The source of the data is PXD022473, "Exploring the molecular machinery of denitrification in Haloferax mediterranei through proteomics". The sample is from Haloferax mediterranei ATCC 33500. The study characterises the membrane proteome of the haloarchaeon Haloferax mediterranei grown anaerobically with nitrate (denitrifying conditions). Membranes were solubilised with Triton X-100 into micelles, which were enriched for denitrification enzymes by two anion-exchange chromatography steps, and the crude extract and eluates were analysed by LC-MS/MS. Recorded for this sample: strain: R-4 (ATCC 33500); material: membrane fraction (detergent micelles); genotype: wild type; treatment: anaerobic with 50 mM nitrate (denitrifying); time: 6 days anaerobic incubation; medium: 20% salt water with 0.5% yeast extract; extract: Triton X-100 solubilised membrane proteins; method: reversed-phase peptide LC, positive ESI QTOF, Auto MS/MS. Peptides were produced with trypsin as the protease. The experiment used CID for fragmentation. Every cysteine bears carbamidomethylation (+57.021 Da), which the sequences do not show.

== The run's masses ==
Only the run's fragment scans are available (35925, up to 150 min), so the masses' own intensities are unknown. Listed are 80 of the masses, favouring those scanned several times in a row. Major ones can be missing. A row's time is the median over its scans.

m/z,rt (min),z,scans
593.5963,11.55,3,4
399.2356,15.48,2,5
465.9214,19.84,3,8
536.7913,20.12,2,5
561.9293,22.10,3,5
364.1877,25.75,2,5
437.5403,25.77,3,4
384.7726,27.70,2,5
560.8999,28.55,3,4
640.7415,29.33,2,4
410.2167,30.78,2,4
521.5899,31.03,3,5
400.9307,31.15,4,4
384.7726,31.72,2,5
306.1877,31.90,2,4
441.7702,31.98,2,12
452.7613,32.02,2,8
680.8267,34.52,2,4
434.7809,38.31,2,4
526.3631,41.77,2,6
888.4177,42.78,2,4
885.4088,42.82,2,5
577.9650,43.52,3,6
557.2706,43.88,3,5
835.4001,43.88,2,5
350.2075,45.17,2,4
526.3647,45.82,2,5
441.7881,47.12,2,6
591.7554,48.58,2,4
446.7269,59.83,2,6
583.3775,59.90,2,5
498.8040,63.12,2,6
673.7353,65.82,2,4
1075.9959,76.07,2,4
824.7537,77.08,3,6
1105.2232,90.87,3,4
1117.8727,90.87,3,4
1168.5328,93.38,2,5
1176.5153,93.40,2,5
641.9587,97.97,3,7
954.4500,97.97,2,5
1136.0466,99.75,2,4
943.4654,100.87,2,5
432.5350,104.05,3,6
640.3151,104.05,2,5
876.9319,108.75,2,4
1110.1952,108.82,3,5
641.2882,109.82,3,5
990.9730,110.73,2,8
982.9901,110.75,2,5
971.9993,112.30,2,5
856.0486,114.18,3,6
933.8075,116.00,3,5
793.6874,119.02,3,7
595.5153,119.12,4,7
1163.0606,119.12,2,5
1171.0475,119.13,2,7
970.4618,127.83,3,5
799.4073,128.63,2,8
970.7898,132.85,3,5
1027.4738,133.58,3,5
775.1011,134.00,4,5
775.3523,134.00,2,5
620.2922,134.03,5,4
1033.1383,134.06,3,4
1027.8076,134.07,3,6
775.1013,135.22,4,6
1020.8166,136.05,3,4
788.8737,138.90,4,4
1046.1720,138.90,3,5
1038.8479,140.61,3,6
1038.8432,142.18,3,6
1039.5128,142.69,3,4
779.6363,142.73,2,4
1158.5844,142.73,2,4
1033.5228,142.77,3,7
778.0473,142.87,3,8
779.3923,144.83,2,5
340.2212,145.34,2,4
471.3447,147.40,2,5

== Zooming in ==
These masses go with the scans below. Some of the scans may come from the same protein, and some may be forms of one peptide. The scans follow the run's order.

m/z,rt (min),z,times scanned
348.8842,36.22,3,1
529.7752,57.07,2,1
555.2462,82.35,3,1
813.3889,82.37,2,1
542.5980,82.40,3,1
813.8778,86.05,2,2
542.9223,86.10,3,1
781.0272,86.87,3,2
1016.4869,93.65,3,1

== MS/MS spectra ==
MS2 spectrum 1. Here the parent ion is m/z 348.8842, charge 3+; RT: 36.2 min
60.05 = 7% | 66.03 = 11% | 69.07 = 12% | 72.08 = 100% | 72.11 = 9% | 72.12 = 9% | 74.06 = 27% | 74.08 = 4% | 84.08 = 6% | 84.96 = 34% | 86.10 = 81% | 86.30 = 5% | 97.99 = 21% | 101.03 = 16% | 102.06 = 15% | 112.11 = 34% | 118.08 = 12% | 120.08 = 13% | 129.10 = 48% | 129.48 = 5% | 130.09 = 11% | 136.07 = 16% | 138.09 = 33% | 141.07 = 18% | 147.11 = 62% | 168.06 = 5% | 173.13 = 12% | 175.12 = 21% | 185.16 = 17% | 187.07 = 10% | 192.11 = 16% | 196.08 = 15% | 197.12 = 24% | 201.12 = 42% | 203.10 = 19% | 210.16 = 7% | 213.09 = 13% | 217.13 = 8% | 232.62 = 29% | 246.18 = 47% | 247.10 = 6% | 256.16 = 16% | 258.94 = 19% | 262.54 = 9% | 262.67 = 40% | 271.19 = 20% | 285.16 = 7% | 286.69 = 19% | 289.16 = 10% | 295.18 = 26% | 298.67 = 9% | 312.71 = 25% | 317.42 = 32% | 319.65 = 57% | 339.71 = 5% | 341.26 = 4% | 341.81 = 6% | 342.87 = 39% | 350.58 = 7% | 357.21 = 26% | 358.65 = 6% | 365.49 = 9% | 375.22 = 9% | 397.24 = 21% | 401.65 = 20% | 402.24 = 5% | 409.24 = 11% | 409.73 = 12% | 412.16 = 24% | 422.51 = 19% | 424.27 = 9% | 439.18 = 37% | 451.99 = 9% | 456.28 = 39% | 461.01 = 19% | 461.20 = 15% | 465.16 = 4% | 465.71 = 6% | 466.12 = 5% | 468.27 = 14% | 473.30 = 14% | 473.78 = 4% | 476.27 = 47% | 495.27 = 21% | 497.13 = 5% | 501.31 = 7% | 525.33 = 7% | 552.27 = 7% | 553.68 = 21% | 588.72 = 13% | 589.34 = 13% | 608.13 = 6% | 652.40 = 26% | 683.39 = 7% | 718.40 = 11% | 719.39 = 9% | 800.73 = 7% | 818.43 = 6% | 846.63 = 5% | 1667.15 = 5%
What each peak is:
ion	m/z
y1 +K	147.11
y1^2	74.06
y2 +V	246.18
y3 +E	375.22
y4 +T	476.27
y5 +I	589.34
y5^2	295.18
y6 +E	718.40
y7^2 +V	409.24
b4	456.28
y1-NH3	130.09
y3-H2O	357.21
b2-H2O	210.16
b6-H2O	652.40
imm(V)	72.08
imm(L/I)	86.10
Likeliest peptide: VKVEITEVK
Estimated confidence: near certain, 99%
Source protein: Deoxyribonuclease (HFX_0728, I3R2J1)

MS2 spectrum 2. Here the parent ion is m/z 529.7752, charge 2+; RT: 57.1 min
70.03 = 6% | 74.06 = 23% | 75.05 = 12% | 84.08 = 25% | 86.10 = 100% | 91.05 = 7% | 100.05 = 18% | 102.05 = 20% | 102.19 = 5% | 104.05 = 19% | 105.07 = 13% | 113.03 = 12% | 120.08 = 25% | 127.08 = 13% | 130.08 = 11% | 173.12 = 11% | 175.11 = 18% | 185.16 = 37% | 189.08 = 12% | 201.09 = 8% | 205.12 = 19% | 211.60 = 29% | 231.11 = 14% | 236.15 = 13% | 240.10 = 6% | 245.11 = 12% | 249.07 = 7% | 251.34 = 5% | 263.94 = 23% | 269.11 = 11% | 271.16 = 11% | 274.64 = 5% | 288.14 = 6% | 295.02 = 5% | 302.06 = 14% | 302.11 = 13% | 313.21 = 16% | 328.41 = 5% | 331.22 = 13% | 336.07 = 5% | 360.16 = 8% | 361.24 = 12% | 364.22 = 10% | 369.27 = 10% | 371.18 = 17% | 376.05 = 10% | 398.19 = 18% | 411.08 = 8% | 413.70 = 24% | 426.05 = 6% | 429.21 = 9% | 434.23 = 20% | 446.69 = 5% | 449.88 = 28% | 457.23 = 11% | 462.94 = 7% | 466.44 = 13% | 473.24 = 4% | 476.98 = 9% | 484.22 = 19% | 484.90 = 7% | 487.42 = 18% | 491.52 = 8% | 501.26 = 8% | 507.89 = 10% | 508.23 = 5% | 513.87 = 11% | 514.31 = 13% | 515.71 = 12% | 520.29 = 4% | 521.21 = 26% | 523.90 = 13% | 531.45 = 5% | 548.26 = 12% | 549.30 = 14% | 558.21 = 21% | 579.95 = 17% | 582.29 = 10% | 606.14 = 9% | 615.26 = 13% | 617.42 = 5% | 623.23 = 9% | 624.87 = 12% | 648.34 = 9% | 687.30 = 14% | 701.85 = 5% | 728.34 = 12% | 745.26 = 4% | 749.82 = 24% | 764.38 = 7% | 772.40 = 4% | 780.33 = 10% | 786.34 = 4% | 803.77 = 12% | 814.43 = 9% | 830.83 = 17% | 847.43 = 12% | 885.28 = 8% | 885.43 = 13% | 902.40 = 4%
What each peak is: no ion series assigned
Likeliest peptide: none found

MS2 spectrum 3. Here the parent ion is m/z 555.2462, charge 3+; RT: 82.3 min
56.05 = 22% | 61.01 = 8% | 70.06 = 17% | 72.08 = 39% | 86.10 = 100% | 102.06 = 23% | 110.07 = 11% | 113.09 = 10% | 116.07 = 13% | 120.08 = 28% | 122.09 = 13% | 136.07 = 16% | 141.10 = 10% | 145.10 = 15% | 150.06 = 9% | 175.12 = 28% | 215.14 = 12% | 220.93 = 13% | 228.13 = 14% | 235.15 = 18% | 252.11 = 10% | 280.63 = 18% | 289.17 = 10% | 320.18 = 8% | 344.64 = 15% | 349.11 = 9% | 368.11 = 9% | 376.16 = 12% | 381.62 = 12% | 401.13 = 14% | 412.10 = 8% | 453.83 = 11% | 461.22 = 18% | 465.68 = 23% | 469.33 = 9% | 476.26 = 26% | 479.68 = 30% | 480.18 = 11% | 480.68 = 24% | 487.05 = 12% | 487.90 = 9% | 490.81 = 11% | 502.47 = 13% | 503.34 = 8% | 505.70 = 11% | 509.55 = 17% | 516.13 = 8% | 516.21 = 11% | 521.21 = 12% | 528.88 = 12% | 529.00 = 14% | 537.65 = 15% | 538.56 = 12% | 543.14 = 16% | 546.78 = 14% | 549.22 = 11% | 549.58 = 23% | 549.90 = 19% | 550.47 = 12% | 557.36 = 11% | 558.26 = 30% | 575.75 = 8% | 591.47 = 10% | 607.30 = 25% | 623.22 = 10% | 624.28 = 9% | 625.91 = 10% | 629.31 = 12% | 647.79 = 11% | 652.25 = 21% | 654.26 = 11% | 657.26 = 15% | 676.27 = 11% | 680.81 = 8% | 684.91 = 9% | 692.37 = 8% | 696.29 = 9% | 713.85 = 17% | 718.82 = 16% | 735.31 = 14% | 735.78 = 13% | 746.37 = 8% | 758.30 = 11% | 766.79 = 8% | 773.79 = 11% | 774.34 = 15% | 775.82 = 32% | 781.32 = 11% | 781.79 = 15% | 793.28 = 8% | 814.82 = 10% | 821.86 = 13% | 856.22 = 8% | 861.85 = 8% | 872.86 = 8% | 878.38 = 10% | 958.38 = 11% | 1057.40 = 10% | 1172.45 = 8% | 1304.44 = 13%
What each peak is:
ion	m/z
y1 +R	175.12
y4 +MAV	476.26
y5 +M	607.30
y13^2	775.82
b2 +IN	228.13
b9	1057.40
imm(V)	72.08
imm(L/I)	86.10
imm(E)	102.06
imm(Y)	136.07
Likeliest peptide: INGEYVDEVMMAVR with a calcium ion in place of two protons (+37.947 Da) (unlocalised)
Estimated confidence: long shot, 35%
Source protein: Acetyl transferase (hat-1, I3R862), if the peptide is right

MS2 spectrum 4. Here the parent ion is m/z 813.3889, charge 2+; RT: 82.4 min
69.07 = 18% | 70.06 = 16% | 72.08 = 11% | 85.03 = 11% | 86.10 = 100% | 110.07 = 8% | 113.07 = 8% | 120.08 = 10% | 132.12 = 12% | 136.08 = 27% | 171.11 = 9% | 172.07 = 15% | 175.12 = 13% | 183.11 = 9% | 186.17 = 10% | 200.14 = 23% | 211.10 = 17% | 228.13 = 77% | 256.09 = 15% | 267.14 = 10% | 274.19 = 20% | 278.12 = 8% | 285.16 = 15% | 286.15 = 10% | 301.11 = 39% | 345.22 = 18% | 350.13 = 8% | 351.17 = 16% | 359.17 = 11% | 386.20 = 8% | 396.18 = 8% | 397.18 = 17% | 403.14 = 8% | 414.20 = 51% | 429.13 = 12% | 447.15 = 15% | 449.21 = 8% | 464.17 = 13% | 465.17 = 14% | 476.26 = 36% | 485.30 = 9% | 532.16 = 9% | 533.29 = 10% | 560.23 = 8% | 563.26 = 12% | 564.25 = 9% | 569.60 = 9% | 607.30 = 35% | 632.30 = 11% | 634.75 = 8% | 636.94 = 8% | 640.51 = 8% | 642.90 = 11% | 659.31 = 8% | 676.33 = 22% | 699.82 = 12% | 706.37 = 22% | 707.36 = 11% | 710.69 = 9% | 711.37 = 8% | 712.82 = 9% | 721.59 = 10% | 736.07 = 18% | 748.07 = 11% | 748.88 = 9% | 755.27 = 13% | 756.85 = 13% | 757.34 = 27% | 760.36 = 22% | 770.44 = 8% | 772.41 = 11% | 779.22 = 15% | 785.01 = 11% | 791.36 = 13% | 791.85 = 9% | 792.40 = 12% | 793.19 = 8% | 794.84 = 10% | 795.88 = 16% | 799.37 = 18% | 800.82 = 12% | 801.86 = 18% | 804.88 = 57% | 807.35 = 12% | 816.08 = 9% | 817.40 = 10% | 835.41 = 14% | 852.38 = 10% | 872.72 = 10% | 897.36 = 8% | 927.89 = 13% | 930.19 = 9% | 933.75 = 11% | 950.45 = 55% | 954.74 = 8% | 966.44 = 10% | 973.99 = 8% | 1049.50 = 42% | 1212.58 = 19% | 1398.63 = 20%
What each peak is:
ion	m/z
y1 +R	175.12
y2 +V	274.19
y3 +A	345.22
y4 +M	476.26
y5 +M	607.30
y6 +V	706.37
y7 +E	835.41
y8 +D	950.45
y9 +V	1049.50
y10 +Y	1212.58
y12 +GE	1398.63
y12^2	699.82
y13^2 +N	756.85
b2 +IN	228.13
b3 +G	285.16
b4 +E	414.20
b6 +YV	676.33
b7 +D	791.36
y7-H2O	817.40
b2-NH3	211.10
b3-H2O	267.14
b4-H2O	396.18
b5-NH3	560.23
b6-NH3	659.31
a2	200.14
a4	386.20
prec-NH3^2	804.88
internal-AV	171.11
internal-NG	172.07
internal-NGE	301.11
internal-GEYV	449.21
imm(V)	72.08
imm(L/I)	86.10
imm(Y)	136.08
Likeliest peptide: INGEYVDEVMMAVR
Estimated confidence: near certain, 99%
Source protein: Acetyl transferase (hat-1, I3R862)

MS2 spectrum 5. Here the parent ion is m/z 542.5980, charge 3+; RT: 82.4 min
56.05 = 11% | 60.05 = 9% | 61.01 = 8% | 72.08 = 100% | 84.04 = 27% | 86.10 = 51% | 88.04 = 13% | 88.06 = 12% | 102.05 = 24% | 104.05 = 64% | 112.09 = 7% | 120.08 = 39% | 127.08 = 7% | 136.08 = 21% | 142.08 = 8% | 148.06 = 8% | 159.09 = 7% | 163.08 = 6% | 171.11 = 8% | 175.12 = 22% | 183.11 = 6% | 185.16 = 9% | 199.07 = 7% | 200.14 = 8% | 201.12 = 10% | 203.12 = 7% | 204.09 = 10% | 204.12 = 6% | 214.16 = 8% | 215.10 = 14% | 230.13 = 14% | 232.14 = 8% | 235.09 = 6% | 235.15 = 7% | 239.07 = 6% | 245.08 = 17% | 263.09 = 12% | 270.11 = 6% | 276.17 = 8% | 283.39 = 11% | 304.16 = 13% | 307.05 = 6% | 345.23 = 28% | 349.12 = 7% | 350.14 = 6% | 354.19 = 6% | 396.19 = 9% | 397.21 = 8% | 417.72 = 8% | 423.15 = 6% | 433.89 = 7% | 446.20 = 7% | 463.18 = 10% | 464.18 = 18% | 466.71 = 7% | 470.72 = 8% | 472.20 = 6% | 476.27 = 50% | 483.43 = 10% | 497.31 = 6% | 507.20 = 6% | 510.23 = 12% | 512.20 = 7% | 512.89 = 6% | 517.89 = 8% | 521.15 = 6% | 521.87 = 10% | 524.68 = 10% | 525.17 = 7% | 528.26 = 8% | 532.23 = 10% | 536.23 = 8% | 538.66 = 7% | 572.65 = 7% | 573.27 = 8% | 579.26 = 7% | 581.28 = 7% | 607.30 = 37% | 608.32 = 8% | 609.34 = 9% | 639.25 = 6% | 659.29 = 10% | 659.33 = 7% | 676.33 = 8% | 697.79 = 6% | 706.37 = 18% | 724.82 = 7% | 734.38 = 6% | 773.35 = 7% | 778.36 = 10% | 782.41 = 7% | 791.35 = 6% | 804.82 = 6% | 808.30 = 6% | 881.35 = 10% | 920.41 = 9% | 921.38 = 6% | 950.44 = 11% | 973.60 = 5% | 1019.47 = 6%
The same neutral mass as scan 4, in a different charge state and at about the same time. Recurring here: that scan's b6, b7, y1, y3, y4, y5, y6 and y8.
What each peak is:
ion	m/z
y1 +R	175.12
y3 +AV	345.23
y4 +M	476.27
y5 +M	607.30
y5^2	304.16
y6 +V	706.37
y8 +DE	950.44
b6	676.33
b7 +D	791.35
b8 +E	920.41
b9 +V	1019.47
y8-H2O^2	466.71
b4-H2O	396.19
b6-NH3	659.29
b7-H2O	773.35
a2	200.14
internal-VD	215.10
internal-MM	263.09
internal-GEY	350.14
internal-EYVD	507.20
imm(V)	72.08
imm(L/I)	86.10
imm(D)	88.04
imm(M)	104.05
imm(R-NH3)	112.09
imm(Y)	136.08
Likeliest peptide: INGEYVDEVMMAVR
Estimated confidence: near certain, 99%
Source protein: Acetyl transferase (hat-1, I3R862)

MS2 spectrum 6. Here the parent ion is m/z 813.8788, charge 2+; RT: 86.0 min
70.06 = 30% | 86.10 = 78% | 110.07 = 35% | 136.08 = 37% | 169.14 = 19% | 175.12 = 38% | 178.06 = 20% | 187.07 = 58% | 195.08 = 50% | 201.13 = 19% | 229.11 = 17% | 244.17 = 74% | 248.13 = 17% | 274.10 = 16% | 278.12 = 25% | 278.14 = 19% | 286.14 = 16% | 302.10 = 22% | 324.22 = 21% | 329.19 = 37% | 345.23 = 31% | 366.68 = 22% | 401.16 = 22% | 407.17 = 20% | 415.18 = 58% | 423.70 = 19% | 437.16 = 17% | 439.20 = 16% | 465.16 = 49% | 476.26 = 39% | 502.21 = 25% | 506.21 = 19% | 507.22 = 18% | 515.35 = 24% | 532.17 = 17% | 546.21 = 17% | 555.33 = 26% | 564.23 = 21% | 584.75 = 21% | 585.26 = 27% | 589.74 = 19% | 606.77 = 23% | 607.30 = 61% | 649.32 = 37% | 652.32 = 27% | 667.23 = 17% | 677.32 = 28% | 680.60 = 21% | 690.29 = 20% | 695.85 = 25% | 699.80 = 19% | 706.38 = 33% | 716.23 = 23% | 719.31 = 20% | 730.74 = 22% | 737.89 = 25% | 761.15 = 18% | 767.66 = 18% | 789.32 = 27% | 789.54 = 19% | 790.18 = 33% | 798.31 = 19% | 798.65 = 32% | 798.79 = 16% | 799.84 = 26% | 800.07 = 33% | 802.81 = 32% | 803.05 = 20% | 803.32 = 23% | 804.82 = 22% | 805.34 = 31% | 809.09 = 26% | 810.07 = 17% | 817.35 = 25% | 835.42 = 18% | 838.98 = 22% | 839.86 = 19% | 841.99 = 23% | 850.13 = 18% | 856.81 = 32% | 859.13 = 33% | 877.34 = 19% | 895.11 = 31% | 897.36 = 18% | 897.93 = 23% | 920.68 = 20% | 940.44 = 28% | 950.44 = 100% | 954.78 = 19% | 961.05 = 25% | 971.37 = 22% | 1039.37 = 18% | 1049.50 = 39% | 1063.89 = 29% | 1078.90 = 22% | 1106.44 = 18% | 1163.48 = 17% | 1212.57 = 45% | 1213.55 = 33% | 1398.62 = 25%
Compared with scan 5, this peptide measures about 0.97 Da heavier. Shared peaks include scan 5's y1, y3, y4, y5, y6 and y8.
What each peak is:
ion	m/z
y1 +R	175.12
y3 +AV	345.23
y4 +M	476.26
y5 +M	607.30
y6 +V	706.38
y7 +E	835.42
y8 +D	950.44
y9 +V	1049.50
y10 +Y	1212.57
y12 +GE	1398.62
b2 +IN(+0.98)	229.11
b3 +G	286.14
b4 +E	415.18
b6 +YV	677.32
a2	201.13
a6	649.32
internal-N(+0.98)GEY	465.16
imm(L/I)	86.10
imm(Y)	136.08
Likeliest peptide: IN(+0.98)GEYVDEVMMAVR
Estimated confidence: near certain, 98%
Source protein: Acetyl transferase (hat-1, I3R862)

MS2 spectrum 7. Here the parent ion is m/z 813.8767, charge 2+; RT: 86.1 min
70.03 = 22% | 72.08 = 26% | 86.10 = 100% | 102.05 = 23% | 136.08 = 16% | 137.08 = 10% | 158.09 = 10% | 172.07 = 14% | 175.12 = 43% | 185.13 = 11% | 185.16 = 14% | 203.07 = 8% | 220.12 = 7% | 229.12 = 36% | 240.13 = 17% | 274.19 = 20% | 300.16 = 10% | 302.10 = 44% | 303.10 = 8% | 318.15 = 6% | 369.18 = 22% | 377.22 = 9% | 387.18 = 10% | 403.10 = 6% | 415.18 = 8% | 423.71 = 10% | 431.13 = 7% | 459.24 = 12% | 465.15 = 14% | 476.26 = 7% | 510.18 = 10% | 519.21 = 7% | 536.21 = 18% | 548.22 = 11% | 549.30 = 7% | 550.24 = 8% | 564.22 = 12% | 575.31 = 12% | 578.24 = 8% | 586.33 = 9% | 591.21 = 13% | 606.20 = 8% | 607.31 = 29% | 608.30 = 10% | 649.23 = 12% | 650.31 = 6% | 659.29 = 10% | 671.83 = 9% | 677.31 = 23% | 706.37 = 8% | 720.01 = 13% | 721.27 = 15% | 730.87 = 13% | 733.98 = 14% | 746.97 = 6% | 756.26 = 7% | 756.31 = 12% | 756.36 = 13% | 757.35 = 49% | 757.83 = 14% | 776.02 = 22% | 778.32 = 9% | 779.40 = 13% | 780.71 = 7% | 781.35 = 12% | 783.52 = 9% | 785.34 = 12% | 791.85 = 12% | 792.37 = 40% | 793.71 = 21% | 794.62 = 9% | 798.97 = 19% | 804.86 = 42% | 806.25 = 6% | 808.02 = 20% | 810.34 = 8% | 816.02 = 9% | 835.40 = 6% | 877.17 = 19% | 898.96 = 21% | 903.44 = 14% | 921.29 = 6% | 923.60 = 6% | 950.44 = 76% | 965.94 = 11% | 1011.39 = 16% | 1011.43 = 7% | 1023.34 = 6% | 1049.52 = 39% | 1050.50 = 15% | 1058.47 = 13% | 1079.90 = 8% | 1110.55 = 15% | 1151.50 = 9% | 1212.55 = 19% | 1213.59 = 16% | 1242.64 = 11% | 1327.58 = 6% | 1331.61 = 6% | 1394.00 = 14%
Same precursor as scan 6 and at about the same time. Recurring here: that scan's b4, b6, y1, y5, y6, y7, y8 and y10.
What each peak is:
ion	m/z
y1 +R	175.12
y2 +V	274.19
y5 +MMA	607.31
y6 +V	706.37
y7 +E	835.40
y8 +D	950.44
y9 +V	1049.52
y10 +Y	1212.55
y13^2 +N(+0.98)GE	757.35
b2 +IN(+0.98)	229.12
b4 +GE	415.18
b5 +Y	578.24
b6 +V	677.31
b10	1151.50
y1-NH3	158.09
y4-NH3	459.24
imm(V)	72.08
imm(L/I)	86.10
imm(E)	102.05
imm(Y)	136.08
Likeliest peptide: IN(+0.98)GEYVDEVMMAVR
Estimated confidence: near certain, 98%
Source protein: Acetyl transferase (hat-1, I3R862)

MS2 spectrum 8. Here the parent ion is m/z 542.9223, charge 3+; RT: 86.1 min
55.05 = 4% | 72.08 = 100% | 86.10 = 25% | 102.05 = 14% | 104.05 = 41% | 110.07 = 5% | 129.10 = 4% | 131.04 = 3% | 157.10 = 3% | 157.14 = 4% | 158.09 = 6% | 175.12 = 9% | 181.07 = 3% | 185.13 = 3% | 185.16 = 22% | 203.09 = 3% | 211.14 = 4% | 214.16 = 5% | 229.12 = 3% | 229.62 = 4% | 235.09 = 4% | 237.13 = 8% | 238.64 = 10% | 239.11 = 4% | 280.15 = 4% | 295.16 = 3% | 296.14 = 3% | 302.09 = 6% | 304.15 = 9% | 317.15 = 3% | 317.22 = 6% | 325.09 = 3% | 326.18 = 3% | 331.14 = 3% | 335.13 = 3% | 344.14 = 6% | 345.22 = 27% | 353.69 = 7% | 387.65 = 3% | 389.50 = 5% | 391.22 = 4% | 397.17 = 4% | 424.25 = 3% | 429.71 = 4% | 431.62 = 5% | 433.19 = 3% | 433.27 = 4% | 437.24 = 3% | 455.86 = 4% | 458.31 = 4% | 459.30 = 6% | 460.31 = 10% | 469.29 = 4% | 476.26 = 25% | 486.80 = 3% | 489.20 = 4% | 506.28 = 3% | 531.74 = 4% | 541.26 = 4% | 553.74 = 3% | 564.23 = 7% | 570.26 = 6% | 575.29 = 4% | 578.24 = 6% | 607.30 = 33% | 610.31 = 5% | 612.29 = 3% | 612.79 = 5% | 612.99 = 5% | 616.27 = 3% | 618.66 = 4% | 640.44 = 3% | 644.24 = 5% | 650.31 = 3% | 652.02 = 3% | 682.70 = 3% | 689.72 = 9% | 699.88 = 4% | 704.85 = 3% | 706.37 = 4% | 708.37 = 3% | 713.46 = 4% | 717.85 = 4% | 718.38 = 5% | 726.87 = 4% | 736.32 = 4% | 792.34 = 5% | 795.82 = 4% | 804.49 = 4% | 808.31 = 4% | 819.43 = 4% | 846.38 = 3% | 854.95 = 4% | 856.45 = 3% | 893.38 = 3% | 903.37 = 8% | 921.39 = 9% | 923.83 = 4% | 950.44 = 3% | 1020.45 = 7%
Same neutral mass as scan 6, at another charge and at about the same time. The peaks in common include that scan's b2, y1, y3, y4, y5, y6 and y8.
What each peak is:
ion	m/z
y1 +R	175.12
y3 +AV	345.22
y4 +M	476.26
y4^2	238.64
y5 +M	607.30
y5^2	304.15
y6 +V	706.37
y6^2	353.69
y8 +DE	950.44
b2 +IN(+0.98)	229.12
b5 +GEY	578.24
b7 +VD	792.34
b8 +E	921.39
b9 +V	1020.45
y1-NH3	158.09
b4-H2O	397.17
b8-H2O	903.37
a8	893.38
internal-VMMA	433.19
imm(V)	72.08
imm(L/I)	86.10
imm(E)	102.05
imm(M)	104.05
Likeliest peptide: IN(+0.98)GEYVDEVMMAVR
Estimated confidence: near certain, 98%
Source protein: Acetyl transferase (hat-1, I3R862)

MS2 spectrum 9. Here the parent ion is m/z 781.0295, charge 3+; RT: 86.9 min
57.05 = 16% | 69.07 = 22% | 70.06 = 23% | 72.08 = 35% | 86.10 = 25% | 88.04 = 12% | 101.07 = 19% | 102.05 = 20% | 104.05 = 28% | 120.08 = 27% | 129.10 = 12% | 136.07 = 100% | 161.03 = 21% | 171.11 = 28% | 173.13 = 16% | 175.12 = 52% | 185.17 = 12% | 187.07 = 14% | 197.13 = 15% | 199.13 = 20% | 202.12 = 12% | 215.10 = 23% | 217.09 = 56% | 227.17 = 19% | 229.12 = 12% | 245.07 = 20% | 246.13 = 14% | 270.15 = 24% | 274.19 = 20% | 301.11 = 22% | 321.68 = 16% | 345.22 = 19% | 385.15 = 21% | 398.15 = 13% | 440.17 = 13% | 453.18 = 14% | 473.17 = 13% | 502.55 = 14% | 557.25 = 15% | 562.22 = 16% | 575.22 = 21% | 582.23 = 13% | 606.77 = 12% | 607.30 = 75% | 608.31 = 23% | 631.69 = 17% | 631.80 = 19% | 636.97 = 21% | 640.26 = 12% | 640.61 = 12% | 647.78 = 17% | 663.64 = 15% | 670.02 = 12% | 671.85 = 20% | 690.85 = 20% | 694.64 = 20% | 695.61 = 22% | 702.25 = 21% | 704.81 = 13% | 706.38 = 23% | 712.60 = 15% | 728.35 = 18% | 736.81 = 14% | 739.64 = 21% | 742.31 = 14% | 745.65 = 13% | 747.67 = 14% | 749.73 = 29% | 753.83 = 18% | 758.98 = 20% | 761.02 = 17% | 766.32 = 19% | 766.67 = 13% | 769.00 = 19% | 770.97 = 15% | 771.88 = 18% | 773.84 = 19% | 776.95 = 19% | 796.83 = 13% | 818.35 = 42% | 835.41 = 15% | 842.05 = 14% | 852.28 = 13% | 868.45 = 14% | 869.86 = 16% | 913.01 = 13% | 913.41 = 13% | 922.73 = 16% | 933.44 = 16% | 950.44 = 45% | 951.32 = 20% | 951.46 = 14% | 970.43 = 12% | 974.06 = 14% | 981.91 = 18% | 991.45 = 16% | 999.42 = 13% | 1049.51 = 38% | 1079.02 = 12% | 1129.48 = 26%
Against scan 5, the neutral mass is about 715.29 Da heavier. Recurring here: that scan's y1, y3, y5, y6 and y8.
What each peak is:
ion	m/z
y1 +R	175.12
y2 +V	274.19
y3 +A	345.22
y5 +MM	607.30
y6 +V	706.38
y7 +E	835.41
y8 +D	950.44
y9 +V	1049.51
b2 +ED	245.07
b9	1129.48
b12^2 +YVD	753.83
b13^2 +E	818.35
a1	102.05
a2	217.09
imm(V)	72.08
imm(L/I)	86.10
imm(D)	88.04
imm(M)	104.05
imm(Y)	136.07
Likeliest peptide: EDHYK(+43.01)INGEYVDEVMMAVR
Estimated confidence: toss-up, 55%
Alternatives: (+43.01)-EDHYKINGEYVDEVMMAVR (long shot, 15%)
Localization is not certain.
Source protein: Acetyl transferase (hat-1, I3R862), if the peptide is right

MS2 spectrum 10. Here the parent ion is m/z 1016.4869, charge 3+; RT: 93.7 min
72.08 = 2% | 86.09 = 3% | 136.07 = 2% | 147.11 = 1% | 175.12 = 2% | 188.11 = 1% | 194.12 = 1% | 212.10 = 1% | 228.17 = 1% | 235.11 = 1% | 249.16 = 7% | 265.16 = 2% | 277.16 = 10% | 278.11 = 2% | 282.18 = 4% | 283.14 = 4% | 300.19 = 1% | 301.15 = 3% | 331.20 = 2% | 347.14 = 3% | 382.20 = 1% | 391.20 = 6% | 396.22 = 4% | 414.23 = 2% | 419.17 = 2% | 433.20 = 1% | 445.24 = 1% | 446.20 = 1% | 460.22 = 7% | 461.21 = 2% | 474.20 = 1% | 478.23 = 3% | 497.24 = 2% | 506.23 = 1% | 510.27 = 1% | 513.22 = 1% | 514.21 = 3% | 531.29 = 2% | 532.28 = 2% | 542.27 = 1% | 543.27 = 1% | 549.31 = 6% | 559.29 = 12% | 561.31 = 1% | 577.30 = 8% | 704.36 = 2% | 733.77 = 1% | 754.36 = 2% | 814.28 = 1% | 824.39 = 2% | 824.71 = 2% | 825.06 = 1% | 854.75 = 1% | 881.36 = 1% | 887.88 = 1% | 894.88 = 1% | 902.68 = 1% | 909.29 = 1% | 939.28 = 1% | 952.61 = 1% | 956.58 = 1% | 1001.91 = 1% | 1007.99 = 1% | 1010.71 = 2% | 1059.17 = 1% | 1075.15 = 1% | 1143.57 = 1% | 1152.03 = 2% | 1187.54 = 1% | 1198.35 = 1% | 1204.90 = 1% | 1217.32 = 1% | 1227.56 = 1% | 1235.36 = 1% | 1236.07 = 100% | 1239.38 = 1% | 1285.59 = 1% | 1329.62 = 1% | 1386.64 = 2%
What each peak is:
ion	m/z
y1 +R	175.12
y6	704.36
y20^2	1152.03
y21^2 +A	1187.54
y22^2 +P	1236.07
y23^2 +V	1285.59
b2 +LY	277.16
b3 +N	391.20
b4 +S	478.23
b5 +V	577.30
y22-NH3^2	1227.56
b4-H2O	460.22
b5-H2O	559.29
a2	249.16
a5	549.31
internal-NSV-H2O	283.14
internal-NSV	301.15
internal-GWET	474.20
imm(V)	72.08
imm(L/I)	86.09
Likeliest peptide: LYNSVPATNEGAIEFLEDHGWETEAVR
Estimated confidence: very likely, 90%
Source protein: Acetyl transferase (hat-1, I3R862)

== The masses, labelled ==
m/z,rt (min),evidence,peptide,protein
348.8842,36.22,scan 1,VKVEITEVK,Deoxyribonuclease (I3R2J1)
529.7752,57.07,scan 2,no label,-
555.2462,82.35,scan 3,"INGEYVDEVMMAVR, carrying a calcium ion in place of two protons (+37.947 Da) at an undetermined site (only a guess)","hat-1, if the peptide is right"
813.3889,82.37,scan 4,INGEYVDEVMMAVR,hat-1
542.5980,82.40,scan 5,INGEYVDEVMMAVR,hat-1
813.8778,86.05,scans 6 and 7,IN(+0.98)GEYVDEVMMAVR,hat-1
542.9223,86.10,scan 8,IN(+0.98)GEYVDEVMMAVR,hat-1
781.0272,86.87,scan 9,EDHYK(+43.01)INGEYVDEVMMAVR (uncertain),"hat-1, if the peptide is right"
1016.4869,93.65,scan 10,LYNSVPATNEGAIEFLEDHGWETEAVR,hat-1

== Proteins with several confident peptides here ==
- Scans 4, 5, 6, 7, 8 and 10: 2 peptides of Acetyl transferase (hat-1, I3R862). These scans cover residues 197-223 and 229-242 of its 244 residues. Scans 3 and 9 may belong here too.